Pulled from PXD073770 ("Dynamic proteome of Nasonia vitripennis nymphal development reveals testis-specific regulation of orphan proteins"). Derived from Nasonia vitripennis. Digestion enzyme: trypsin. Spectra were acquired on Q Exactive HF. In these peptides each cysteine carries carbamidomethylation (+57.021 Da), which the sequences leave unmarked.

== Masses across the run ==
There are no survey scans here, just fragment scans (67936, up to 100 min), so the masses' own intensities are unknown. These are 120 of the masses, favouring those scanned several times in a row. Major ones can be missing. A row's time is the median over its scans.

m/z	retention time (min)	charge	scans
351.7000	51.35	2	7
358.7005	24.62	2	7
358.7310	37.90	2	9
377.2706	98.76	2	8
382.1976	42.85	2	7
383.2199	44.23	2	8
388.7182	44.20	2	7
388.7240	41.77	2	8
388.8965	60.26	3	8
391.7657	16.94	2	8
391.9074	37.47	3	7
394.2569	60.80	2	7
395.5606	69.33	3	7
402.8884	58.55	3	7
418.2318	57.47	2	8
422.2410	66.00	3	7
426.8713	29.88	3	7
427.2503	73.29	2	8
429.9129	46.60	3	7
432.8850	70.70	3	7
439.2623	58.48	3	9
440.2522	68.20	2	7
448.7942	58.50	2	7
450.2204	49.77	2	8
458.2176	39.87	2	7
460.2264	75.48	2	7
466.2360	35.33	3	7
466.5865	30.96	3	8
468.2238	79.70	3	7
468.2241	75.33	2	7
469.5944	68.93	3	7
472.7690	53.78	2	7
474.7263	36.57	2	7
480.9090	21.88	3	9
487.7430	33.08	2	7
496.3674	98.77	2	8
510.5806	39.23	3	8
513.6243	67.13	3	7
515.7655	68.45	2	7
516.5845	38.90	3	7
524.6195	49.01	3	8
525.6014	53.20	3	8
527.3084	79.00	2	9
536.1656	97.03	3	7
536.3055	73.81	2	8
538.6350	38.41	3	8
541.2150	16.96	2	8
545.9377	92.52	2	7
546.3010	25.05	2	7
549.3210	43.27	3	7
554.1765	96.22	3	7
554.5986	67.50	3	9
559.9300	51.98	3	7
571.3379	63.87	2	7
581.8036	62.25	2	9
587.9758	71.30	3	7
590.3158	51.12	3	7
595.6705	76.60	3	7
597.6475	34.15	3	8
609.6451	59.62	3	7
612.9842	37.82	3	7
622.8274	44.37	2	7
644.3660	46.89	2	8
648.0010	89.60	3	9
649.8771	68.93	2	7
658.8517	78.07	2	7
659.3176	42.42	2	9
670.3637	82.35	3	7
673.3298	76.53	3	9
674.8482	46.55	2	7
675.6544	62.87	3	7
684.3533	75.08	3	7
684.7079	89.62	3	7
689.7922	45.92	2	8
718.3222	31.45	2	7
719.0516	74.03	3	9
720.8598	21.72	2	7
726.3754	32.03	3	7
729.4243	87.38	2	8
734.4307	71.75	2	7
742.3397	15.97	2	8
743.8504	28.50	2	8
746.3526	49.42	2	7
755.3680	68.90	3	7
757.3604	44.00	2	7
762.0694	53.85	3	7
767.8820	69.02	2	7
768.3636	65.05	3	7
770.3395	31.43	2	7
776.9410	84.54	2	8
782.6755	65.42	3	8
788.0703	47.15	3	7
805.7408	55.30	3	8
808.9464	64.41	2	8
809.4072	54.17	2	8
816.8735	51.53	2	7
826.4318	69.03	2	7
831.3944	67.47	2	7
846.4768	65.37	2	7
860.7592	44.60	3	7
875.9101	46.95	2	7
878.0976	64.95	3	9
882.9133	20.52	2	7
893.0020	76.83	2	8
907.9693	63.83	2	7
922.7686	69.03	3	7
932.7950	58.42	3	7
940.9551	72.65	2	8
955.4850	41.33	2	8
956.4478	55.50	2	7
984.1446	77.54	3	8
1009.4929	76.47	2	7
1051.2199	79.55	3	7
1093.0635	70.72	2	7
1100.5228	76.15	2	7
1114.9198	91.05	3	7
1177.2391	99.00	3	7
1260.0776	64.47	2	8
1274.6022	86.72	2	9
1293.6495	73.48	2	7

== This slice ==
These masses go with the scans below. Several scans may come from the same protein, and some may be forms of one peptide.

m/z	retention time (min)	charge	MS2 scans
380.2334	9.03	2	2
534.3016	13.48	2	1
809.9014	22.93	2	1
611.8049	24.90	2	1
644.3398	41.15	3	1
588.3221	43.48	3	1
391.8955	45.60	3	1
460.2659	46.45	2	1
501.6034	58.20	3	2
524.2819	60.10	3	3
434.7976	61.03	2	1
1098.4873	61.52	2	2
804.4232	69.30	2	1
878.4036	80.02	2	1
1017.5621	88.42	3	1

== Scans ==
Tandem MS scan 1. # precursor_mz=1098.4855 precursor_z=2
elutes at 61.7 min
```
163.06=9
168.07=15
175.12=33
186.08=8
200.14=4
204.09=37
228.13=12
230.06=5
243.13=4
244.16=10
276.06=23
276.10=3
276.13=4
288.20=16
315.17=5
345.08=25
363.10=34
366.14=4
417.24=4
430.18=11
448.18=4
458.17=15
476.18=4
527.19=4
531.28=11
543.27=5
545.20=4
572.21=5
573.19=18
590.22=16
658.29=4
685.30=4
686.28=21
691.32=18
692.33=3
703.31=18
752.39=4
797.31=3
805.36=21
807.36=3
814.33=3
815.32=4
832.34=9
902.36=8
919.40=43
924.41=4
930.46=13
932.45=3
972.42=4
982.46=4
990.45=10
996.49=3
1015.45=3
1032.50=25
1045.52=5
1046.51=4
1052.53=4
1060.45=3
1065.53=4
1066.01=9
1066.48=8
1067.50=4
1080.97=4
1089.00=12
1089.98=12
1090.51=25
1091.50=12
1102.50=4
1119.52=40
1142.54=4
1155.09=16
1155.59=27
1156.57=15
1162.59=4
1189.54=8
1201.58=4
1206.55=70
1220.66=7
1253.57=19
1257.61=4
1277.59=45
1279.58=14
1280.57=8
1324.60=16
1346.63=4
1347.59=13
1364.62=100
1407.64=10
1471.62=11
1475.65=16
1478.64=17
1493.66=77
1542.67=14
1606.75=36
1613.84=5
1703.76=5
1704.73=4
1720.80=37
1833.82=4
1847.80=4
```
Likeliest peptide: CDSLNLESASSLNNCNELR (very strong, 99%)
Source protein: Uncharacterized protein (A0A7M7R287)
Peak identities: 175.12 (y1), 200.14 (internal LN-28), 228.13 (internal LN), 243.13 (internal LE), 276.06 (b2), 288.20 (y2), 315.17 (internal SLN), 345.08 (b3-18), 363.10 (b3), 417.24 (y3), 448.18 (a4), 458.17 (b4-18), 476.18 (b4), 531.28 (y4), 572.21 (b5-18), 573.19 (b5-17), 590.22 (b5), 685.30 (b6-18), 686.28 (b6-17), 691.32 (y5), 703.31 (b6), 805.36 (y6), 814.33 (b7-18), 815.32 (b7-17), 832.34 (b7), 902.36 (b8-17), 972.42 (b9-18), 1015.45 (y8-17), 1032.50 (y8), 1089.98 (p-17^2), 1102.50 (y9-17), 1119.52 (y9), 1189.54 (y10-17), 1206.55 (y10), 1277.59 (b12), 1346.63 (y12-18), 1347.59 (y12-17), 1364.62 (y12), 1475.65 (y13-18), 1493.66 (y13), 1606.75 (y14), 1703.76 (y15-17), 1720.80 (y15)

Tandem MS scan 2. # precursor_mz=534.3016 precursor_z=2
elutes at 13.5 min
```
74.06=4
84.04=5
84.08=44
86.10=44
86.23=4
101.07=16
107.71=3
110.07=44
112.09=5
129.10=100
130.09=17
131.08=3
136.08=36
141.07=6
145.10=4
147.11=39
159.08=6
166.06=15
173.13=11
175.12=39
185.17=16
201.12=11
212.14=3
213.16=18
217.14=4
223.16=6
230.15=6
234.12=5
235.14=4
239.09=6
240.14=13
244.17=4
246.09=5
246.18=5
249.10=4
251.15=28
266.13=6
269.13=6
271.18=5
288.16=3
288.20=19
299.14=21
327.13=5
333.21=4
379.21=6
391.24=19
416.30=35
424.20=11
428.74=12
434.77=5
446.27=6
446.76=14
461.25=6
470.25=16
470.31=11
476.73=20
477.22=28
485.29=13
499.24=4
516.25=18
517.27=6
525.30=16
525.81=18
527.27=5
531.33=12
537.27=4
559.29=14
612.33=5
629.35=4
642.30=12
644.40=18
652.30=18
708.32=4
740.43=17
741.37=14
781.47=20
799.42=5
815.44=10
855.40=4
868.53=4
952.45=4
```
Likeliest peptide: GTQHLDLRK (very strong, 99%)
Source protein: Uncharacterized protein (A0A7M7R287)
Peak identities: 74.06 (Imm-T), 84.04 (Imm-Q-17), 84.08 (Imm-K-17), 86.10 (Imm-L/I), 101.07 (Imm-Q), 110.07 (Imm-H), 112.09 (Imm-R-17), 129.10 (y1-18), 130.09 (y1-17), 131.08 (a2), 141.07 (b2-18), 147.11 (y1), 159.08 (b2), 269.13 (b3-18), 379.21 (internal QHL), 391.24 (y6^2), 416.30 (y3), 424.20 (b4), 446.27 (y7-18^2), 446.76 (y7-17^2), 461.25 (b8^2), 525.30 (p-18^2), 531.33 (y4), 537.27 (b5), 644.40 (y5), 652.30 (b6), 781.47 (y6)

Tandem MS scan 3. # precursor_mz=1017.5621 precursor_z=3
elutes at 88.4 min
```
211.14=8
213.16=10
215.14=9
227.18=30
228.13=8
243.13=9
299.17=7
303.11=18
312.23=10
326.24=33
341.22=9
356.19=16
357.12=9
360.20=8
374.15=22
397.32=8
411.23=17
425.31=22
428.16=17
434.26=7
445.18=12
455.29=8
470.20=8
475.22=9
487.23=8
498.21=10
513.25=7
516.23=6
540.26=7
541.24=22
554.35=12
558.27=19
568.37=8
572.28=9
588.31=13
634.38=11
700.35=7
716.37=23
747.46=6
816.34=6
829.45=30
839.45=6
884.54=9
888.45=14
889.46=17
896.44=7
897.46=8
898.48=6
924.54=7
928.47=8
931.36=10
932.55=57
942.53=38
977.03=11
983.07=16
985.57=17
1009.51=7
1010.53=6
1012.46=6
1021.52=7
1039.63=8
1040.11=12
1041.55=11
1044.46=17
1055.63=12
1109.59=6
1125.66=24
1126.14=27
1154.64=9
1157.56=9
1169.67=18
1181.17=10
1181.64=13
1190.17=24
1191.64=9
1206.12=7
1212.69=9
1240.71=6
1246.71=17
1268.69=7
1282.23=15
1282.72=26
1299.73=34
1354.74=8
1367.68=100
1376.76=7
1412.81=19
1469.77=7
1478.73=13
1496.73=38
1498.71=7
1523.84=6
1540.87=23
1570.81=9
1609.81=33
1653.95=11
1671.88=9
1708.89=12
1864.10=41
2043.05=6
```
Likeliest peptide: AINGMAIEGDLTPLLQISNITHLSLTSVK picked at isotope +1 (very strong, 99%)
Source protein: Uncharacterized protein (A0A7M7R287)
Peak identities: 299.17 (b3), 303.11 (internal NGM), 356.19 (b4), 374.15 (internal NGMA), 434.26 (y4), 470.20 (b5-17), 487.23 (b5), 540.26 (b6-18), 541.24 (b6-17), 558.27 (b6), 634.38 (y6), 747.46 (y7), 884.54 (y8), 932.55 (y17^2), 983.07 (y18^2), 985.57 (y9), 1039.63 (y19^2), 1181.17 (y22-18^2), 1181.64 (y22-17^2), 1190.17 (y22^2), 1212.69 (y11), 1246.71 (y23^2), 1282.23 (y24^2), 1282.72 (y12-17), 1299.73 (y12), 1412.81 (y13), 1523.84 (y14-17), 1540.87 (y14), 1653.95 (y15), 1864.10 (y17)

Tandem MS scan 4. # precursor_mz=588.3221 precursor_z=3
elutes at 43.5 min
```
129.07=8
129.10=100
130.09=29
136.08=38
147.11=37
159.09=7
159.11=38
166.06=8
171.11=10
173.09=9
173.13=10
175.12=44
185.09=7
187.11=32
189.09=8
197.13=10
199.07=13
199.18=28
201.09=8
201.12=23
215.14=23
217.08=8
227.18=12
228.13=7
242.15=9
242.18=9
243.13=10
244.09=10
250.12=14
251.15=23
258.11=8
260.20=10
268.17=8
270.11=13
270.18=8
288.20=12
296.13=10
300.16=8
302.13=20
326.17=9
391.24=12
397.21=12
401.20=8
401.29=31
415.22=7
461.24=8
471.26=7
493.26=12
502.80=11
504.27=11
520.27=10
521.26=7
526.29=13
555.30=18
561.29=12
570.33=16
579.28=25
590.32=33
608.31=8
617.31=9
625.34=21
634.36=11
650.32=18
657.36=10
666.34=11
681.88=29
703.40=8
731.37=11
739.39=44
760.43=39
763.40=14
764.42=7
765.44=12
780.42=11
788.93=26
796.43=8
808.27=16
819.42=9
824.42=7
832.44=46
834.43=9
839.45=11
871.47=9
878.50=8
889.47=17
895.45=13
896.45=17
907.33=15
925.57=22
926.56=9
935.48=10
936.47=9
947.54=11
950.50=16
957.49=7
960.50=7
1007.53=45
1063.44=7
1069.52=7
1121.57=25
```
Likeliest peptide: VSVDIKNPAYREPFK (very strong, 99%)
Source protein: Uncharacterized protein (A0A7M7R287)
Peak identities: 129.10 (y1-18), 130.09 (y1-17), 136.08 (Imm-Y), 147.11 (y1), 159.11 (a2), 187.11 (b2), 268.17 (b3-18), 302.13 (internal SVD), 391.24 (y3), 401.20 (b4), 415.22 (internal SVDI), 471.26 (internal DIKN), 493.26 (y12^3), 504.27 (y8^2), 526.29 (y13^3), 555.30 (y14^3), 561.29 (y9^2), 625.34 (y10^2), 681.88 (y11^2), 739.39 (y12^2), 780.42 (y13-17^2), 788.93 (y13^2), 832.44 (y14^2), 1007.53 (y8), 1121.57 (y9)

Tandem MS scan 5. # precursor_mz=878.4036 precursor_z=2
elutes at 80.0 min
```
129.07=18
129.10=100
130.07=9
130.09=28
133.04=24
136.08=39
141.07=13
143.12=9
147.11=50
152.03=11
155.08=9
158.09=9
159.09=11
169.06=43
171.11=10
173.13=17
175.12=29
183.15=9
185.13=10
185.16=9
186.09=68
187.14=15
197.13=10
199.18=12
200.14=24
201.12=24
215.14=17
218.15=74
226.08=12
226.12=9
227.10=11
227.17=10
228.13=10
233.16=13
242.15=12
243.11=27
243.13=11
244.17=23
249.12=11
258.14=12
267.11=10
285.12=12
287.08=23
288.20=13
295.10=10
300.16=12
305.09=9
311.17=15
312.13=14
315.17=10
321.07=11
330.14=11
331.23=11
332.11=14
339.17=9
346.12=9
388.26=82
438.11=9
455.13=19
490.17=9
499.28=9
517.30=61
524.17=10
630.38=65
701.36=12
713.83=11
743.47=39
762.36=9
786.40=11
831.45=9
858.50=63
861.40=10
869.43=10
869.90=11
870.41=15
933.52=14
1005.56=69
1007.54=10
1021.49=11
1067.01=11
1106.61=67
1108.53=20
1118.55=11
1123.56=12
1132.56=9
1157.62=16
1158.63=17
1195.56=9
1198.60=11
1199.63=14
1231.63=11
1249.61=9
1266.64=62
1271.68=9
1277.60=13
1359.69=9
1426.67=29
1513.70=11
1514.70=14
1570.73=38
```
Likeliest peptide: GQGSCCTFDILEGIAK (very strong, 99%)
Source protein: Uncharacterized protein (A0A7M7R287)
Peak identities: 129.10 (y1-18), 130.09 (y1-17), 133.04 (Imm-C(cam)), 143.12 (internal GI-28), 147.11 (y1), 158.09 (a2), 169.06 (b2-17), 171.11 (internal GI), 185.13 (internal IA), 186.09 (b2), 199.18 (internal IL-28), 200.14 (y2-18), 201.12 (y2-17), 215.14 (internal LE-28), 218.15 (y2), 226.08 (b3-17), 227.17 (internal IL), 242.15 (internal GIA), 243.11 (b3), 243.13 (internal LE), 249.12 (internal TF), 287.08 (internal GSC-18), 300.16 (internal LEG), 305.09 (internal GSC), 312.13 (b4-18), 321.07 (internal CC), 330.14 (b4), 331.23 (y3), 388.26 (y4), 490.17 (b5), 499.28 (y5-18), 517.30 (y5), 630.38 (y6), 713.83 (y12^2), 743.47 (y7), 858.50 (y8), 869.90 (p-17^2), 870.41 (p-17^2 13C), 1005.56 (y9), 1106.61 (y10), 1249.61 (y11-17), 1266.64 (y11), 1426.67 (y12), 1513.70 (y13), 1514.70 (y13 13C), 1570.73 (y14)

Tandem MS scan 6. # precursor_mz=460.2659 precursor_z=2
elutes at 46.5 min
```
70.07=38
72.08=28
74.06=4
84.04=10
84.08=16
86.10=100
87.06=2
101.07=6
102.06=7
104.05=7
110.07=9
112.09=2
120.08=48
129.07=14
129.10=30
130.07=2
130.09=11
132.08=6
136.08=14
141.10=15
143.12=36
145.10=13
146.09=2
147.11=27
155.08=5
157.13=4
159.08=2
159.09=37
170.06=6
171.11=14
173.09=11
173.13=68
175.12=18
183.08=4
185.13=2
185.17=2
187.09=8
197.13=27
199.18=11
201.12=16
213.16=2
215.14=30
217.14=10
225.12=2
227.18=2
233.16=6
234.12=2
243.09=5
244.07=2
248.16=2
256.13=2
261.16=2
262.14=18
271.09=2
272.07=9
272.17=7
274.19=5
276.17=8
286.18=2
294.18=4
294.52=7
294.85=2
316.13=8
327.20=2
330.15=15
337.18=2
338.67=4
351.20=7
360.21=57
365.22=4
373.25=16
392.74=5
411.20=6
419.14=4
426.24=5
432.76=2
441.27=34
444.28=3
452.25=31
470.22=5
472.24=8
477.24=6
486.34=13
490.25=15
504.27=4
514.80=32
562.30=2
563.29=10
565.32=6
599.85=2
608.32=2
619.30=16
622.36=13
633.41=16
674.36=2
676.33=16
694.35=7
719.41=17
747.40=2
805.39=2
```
Likeliest peptide: SLPGTVAFK (very strong, 99%)
Source protein: Uncharacterized protein (A0A7M7R287)
Peak identities: 70.07 (Imm-P), 72.08 (Imm-V), 74.06 (Imm-T), 84.08 (Imm-K-17), 86.10 (Imm-L/I), 120.08 (Imm-F), 129.10 (y1-18), 130.09 (y1-17), 147.11 (y1), 173.13 (a2), 201.12 (b2), 256.13 (internal PGT), 294.18 (y2), 337.18 (b4-18), 351.20 (y7-18^2), 360.21 (y7^2), 365.22 (y3), 426.24 (internal PGTVA), 622.36 (y6), 719.41 (y7)

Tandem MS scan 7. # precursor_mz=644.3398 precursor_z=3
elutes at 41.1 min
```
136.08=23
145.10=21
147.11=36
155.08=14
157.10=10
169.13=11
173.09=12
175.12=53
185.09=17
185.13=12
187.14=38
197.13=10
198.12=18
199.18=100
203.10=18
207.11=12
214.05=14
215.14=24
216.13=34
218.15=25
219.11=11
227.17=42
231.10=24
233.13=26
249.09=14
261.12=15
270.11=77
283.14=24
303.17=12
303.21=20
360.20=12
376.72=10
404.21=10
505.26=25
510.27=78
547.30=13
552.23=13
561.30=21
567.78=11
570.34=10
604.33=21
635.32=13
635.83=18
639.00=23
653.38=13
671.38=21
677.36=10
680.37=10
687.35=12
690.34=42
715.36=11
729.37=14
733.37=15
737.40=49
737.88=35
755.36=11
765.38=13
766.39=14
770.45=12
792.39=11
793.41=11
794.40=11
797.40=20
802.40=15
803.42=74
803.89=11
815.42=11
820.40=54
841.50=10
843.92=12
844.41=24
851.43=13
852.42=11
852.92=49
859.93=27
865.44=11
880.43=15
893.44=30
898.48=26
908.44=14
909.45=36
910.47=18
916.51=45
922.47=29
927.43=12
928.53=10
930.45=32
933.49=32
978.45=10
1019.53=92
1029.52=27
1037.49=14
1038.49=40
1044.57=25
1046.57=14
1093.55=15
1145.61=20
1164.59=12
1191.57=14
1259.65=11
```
Likeliest peptide: ILTETNNTQILEEEKR (very strong, 99%)
Source protein: Protein EFR3 homolog cmp44E (100119102, A0A7M7LL70)
Peak identities: 175.12 (y1), 199.18 (a2), 227.17 (b2), 303.21 (y2), 561.30 (y4), 687.35 (y11^2), 690.34 (y5), 729.37 (y12-17^2), 737.88 (y12^2), 802.40 (y13^2), 803.42 (y6), 843.92 (y14-18^2), 844.41 (y14-17^2), 852.92 (y14^2), 909.45 (y15^2), 916.51 (y7), 1044.57 (y8), 1145.61 (y9), 1259.65 (y10)

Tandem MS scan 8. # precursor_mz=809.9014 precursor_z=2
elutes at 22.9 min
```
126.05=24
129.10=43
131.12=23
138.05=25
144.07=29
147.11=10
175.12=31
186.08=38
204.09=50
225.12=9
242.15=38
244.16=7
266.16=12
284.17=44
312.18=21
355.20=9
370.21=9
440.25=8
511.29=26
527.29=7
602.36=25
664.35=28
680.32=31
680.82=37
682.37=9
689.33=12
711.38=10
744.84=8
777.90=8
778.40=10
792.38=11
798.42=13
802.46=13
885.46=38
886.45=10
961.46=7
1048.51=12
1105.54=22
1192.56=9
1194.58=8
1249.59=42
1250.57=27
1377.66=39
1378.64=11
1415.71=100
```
Likeliest peptide: LQQGSGYSSSALQHR (very strong, 99%)
Source protein: Protein EFR3 homolog cmp44E (100119102, A0A7M7LL70)
Peak identities: 175.12 (y1), 225.12 (b2-17), 242.15 (b2), 312.18 (y2), 370.21 (b3), 680.32 (y13-18^2), 680.82 (y13-17^2), 689.33 (y13^2), 711.38 (y6), 744.84 (y14-17^2), 798.42 (y7), 885.46 (y8), 1048.51 (y9), 1105.54 (y10), 1192.56 (y11), 1249.59 (y12), 1377.66 (y13)

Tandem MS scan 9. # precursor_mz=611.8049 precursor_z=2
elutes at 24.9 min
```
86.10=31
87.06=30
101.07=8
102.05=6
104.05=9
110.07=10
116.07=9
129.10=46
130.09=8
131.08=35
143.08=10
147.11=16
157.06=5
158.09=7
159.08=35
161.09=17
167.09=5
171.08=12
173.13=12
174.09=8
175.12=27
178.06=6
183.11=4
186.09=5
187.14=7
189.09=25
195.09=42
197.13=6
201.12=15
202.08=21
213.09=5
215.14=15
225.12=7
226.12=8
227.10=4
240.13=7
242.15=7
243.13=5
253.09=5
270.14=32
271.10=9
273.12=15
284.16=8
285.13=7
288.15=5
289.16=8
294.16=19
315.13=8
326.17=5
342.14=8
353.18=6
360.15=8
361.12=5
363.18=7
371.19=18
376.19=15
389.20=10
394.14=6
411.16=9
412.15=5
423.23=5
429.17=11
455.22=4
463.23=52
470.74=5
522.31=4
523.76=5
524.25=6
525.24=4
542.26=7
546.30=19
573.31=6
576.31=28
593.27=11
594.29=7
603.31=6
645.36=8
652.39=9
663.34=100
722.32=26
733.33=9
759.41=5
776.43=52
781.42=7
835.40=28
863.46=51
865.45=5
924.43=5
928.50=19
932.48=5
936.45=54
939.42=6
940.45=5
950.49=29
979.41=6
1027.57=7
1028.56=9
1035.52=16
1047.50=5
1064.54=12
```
Likeliest peptide: SANSSLSISSNR (very strong, 99%)
Source protein: Uncharacterized protein (A0A7M7R287)
Peak identities: 86.10 (Imm-L/I), 87.06 (Imm-N), 131.08 (a2), 158.09 (y1-17), 159.08 (b2), 175.12 (y1), 273.12 (b3), 289.16 (y2), 342.14 (b4-18), 360.15 (b4), 376.19 (y3), 423.23 (y8-18^2), 429.17 (b5-18), 463.23 (y4), 523.76 (y10-18^2), 542.26 (b6-18), 576.31 (y5), 663.34 (y6), 776.43 (y7), 863.46 (y8), 932.48 (y9-18), 950.49 (y9), 1047.50 (y10-17), 1064.54 (y10)
Probable second peptide in the scan: STVTIEETSEK (2+), giving 147.11 (y1), 189.09 (b2), 288.15 (b3), 389.20 (b4), 722.32 (y6), 835.40 (y7), 936.45 (y8), 1035.52 (y9)

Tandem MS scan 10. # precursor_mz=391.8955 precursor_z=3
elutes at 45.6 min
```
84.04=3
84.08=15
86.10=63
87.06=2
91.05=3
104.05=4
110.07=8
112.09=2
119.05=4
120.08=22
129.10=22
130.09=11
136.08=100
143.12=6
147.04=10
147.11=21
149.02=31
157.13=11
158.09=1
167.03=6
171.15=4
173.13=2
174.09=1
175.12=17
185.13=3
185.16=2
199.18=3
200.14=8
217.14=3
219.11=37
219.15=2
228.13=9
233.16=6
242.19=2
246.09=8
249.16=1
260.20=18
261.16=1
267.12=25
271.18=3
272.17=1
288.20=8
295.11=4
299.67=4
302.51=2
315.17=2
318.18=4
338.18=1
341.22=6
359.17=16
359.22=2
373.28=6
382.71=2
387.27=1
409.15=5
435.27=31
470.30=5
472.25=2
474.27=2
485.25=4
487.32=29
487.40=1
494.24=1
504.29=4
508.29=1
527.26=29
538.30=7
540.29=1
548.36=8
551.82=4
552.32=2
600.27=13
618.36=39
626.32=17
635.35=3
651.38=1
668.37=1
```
Likeliest peptide: ASRPDVIFIR (very strong, 99%)
Source protein: Protein EFR3 homolog cmp44E (100119102, A0A7M7LL70)
Peak identities: 86.10 (Imm-L/I), 112.09 (Imm-R-17), 120.08 (Imm-F), 158.09 (b3^2), 175.12 (y1), 271.18 (y2-17), 288.20 (y2), 315.17 (b3), 435.27 (y3), 527.26 (b5), 548.36 (y4), 551.82 (y9^2), 626.32 (b6)

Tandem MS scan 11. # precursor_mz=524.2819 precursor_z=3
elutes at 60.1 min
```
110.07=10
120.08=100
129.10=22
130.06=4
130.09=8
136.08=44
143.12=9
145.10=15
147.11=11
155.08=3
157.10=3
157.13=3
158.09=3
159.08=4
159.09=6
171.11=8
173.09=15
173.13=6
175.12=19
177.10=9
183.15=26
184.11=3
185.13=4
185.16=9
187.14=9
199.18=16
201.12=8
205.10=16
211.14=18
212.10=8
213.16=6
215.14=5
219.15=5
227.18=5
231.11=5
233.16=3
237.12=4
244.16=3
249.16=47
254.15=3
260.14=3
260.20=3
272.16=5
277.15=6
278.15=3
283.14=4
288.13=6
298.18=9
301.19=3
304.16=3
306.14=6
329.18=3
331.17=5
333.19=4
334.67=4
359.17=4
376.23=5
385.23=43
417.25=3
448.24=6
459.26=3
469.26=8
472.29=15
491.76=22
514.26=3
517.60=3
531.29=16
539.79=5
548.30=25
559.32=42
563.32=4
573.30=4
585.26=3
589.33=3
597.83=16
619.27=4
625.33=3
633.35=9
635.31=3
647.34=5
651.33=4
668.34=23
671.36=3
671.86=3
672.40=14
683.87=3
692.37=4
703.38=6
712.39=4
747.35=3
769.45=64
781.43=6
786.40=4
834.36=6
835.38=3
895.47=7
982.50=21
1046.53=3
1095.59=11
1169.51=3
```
Likeliest peptide: FGTAVLSNLHNLER (very strong, 99%)
Source protein: Uncharacterized protein (A0A7M7R287)
Peak identities: 110.07 (Imm-H), 120.08 (Imm-F), 158.09 (y1-17), 175.12 (y1), 177.10 (a2), 205.10 (b2), 254.15 (internal TAV-18), 272.16 (internal TAV), 278.15 (a3), 288.13 (b3-18), 304.16 (y2), 306.14 (b3), 329.18 (internal GTAV), 334.67 (y5^2), 359.17 (b4-18), 417.25 (y3), 448.24 (y7^2), 491.76 (y8^2), 514.26 (y4-17), 531.29 (y4), 539.79 (y9-17^2), 548.30 (y9^2), 589.33 (b6), 597.83 (y10^2), 625.33 (b12-18^2), 633.35 (y11^2), 668.34 (y5), 683.87 (y12^2), 703.38 (y13-18^2), 712.39 (y13^2), 781.43 (y6), 895.47 (y7), 982.50 (y8), 1095.59 (y9)

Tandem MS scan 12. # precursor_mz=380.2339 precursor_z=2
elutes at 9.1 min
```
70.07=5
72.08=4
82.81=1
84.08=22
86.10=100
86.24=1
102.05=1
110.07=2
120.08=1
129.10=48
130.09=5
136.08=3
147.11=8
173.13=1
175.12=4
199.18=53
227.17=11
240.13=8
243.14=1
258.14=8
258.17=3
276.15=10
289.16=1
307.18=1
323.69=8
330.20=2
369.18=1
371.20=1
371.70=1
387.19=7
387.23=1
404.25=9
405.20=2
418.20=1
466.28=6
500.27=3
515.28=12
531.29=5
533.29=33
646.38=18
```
Likeliest peptide: IIGTVEK (weak, 60%)
Peak identities: 72.08 (Imm-V), 84.08 (Imm-K-17), 86.10 (Imm-L/I), 102.05 (Imm-E), 129.10 (y1-18), 130.09 (y1-17), 147.11 (y1), 199.18 (a2), 227.17 (b2), 258.14 (y2-18), 276.15 (y2), 323.69 (y6^2), 387.19 (internal GTVE), 515.28 (y5-18), 533.29 (y5), 646.38 (y6)

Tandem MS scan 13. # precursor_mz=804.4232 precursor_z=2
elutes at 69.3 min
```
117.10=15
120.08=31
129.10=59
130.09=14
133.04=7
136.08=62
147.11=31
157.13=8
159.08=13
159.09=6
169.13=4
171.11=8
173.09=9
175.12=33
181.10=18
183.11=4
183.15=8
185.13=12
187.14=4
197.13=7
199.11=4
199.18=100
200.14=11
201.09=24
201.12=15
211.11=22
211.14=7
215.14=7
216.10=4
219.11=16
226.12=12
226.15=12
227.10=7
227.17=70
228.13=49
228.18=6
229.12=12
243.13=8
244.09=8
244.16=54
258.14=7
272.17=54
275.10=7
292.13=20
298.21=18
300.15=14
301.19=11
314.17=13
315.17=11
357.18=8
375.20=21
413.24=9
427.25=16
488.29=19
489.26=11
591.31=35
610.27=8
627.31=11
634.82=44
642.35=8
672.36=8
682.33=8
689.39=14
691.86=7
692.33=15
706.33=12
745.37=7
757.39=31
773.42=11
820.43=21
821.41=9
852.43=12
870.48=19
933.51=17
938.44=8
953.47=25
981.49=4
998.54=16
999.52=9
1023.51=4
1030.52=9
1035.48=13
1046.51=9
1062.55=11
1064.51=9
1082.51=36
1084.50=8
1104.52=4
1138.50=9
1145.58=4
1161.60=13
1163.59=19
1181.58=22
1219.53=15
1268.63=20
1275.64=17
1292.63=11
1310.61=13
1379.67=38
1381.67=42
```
Likeliest peptide: LIAEVETSNYLMPK (very strong, 99%)
Source protein: Uncharacterized protein (A0A7M7R287)
Peak identities: 129.10 (y1-18), 130.09 (y1-17), 136.08 (Imm-Y), 147.11 (y1), 199.18 (a2), 226.15 (y2-18), 227.17 (b2), 244.16 (y2), 298.21 (b3), 300.15 (internal AEV), 314.17 (internal IAE), 375.20 (y3), 413.24 (internal IAEV), 427.25 (b4), 488.29 (y4), 682.33 (y12-18^2), 852.43 (y7), 953.47 (y8), 1064.51 (y9-18), 1082.51 (y9), 1181.58 (y10), 1310.61 (y11), 1381.67 (y12)
Probable second peptide in the scan: FAINYQLGSNLNPR (2+), giving 175.12 (y1), 219.11 (b2), 272.17 (y2), 757.39 (y7), 870.48 (y8), 1161.60 (y10), 1275.64 (y11)

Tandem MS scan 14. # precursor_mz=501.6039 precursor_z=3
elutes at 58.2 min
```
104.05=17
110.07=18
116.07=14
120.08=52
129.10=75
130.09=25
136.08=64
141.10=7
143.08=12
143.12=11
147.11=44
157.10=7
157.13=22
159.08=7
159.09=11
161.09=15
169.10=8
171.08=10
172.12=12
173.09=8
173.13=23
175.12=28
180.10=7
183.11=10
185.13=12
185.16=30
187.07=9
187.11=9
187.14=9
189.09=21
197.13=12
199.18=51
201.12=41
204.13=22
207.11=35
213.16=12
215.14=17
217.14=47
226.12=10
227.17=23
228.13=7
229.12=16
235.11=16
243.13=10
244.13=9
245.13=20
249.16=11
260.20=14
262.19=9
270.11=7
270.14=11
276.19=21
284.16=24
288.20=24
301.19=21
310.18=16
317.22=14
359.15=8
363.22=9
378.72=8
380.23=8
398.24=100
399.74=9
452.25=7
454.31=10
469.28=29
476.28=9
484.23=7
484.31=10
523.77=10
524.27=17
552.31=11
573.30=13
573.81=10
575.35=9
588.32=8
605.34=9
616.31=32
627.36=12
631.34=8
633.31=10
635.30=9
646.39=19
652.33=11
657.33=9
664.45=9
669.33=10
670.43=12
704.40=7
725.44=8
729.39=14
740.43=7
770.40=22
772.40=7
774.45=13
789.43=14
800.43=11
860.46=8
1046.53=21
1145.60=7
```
Likeliest peptide: STLIDTAAIM(+15.99)APPGK picked at isotope +1 (strong, 90%)
Source protein: LIM zinc-binding domain-containing protein (A0A7M6W5M8)
Peak identities: 104.05 (Imm-M), 129.10 (y1-18), 130.09 (y1-17), 147.11 (y1), 161.09 (a2), 171.08 (b2-18), 187.11 (y2-17), 189.09 (b2), 204.13 (y2), 226.12 (internal TAA-18), 244.13 (internal TAA), 284.16 (b3-18), 301.19 (y3), 359.15 (internal DTAA), 380.23 (y4-18), 398.24 (y4), 452.25 (y5-17), 469.28 (y5), 552.31 (y6-64), 616.31 (y6), 729.39 (y7), 800.43 (y8)

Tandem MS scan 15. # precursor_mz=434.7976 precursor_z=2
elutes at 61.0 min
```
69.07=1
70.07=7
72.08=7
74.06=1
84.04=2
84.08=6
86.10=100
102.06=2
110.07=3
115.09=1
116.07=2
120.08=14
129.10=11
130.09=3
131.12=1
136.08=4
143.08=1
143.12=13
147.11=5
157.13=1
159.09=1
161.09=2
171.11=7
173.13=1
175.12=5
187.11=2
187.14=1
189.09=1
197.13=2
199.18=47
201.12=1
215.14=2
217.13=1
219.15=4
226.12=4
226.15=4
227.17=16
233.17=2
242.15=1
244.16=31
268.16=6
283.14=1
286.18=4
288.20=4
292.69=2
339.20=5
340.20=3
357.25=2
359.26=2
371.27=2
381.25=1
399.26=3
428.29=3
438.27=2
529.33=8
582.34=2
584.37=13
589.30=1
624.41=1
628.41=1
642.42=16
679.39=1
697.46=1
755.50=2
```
Likeliest peptide: LLLTALPK (very strong, 99%)
Source protein: Uncharacterized protein (A0A7M7R287)
Peak identities: 70.07 (Imm-P), 74.06 (Imm-T), 84.08 (Imm-K-17), 86.10 (Imm-L/I), 129.10 (y1-18), 130.09 (y1-17), 147.11 (y1), 187.14 (internal LT-28), 197.13 (internal LT-18), 199.18 (a2), 215.14 (internal LT), 226.15 (y2-18), 227.17 (b2), 244.16 (y2), 268.16 (internal LTA-18), 286.18 (internal LTA), 357.25 (y3), 399.26 (internal LLTA), 428.29 (y4), 529.33 (y5), 624.41 (y6-18), 642.42 (y6), 755.50 (y7)
Probable second peptide in the scan: GIIPQLVK (2+), giving 171.11 (b2), 359.26 (y3), 381.25 (b4), 584.37 (y5), 697.46 (y6)

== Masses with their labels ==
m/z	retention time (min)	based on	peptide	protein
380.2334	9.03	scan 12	IIGTVEK (uncertain)	-
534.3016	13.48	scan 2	GTQHLDLRK	Uncharacterized protein (A0A7M7R287)
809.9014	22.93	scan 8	LQQGSGYSSSALQHR	Protein EFR3 homolog cmp44E (A0A7M7LL70)
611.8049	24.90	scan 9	SANSSLSISSNR	Uncharacterized protein (A0A7M7R287)
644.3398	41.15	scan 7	ILTETNNTQILEEEKR	Protein EFR3 homolog cmp44E (A0A7M7LL70)
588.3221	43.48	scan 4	VSVDIKNPAYREPFK	Uncharacterized protein (A0A7M7R287)
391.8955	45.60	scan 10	ASRPDVIFIR	Protein EFR3 homolog cmp44E (A0A7M7LL70)
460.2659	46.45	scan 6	SLPGTVAFK	Uncharacterized protein (A0A7M7R287)
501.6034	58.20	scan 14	STLIDTAAIM(+15.99)APPGK picked at isotope +1	LIM zinc-binding domain-containing protein (A0A7M6W5M8)
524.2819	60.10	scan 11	FGTAVLSNLHNLER	Uncharacterized protein (A0A7M7R287)
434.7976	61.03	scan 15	LLLTALPK	Uncharacterized protein (A0A7M7R287)
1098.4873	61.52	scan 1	CDSLNLESASSLNNCNELR	Uncharacterized protein (A0A7M7R287)
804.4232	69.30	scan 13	LIAEVETSNYLMPK	Uncharacterized protein (A0A7M7R287)
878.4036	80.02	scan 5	GQGSCCTFDILEGIAK	Uncharacterized protein (A0A7M7R287)
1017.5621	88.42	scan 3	AINGMAIEGDLTPLLQISNITHLSLTSVK picked at isotope +1	Uncharacterized protein (A0A7M7R287)

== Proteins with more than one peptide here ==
- Scans 1, 2, 3, 4, 5, 6, 9, 11, 13 and 15: 10 peptides of Uncharacterized protein (A0A7M7R287). These scans cover residues 130-143, 197-208, 228-242, 353-361, 822-830, 887-905, 908-936, 967-980, 986-1001 and 1141-1148 of its 1172 residues.
- Scans 7, 8 and 10: 3 peptides of Protein EFR3 homolog cmp44E (100119102, A0A7M7LL70). These scans cover residues 514-523, 674-688 and 736-751 of its 823 residues.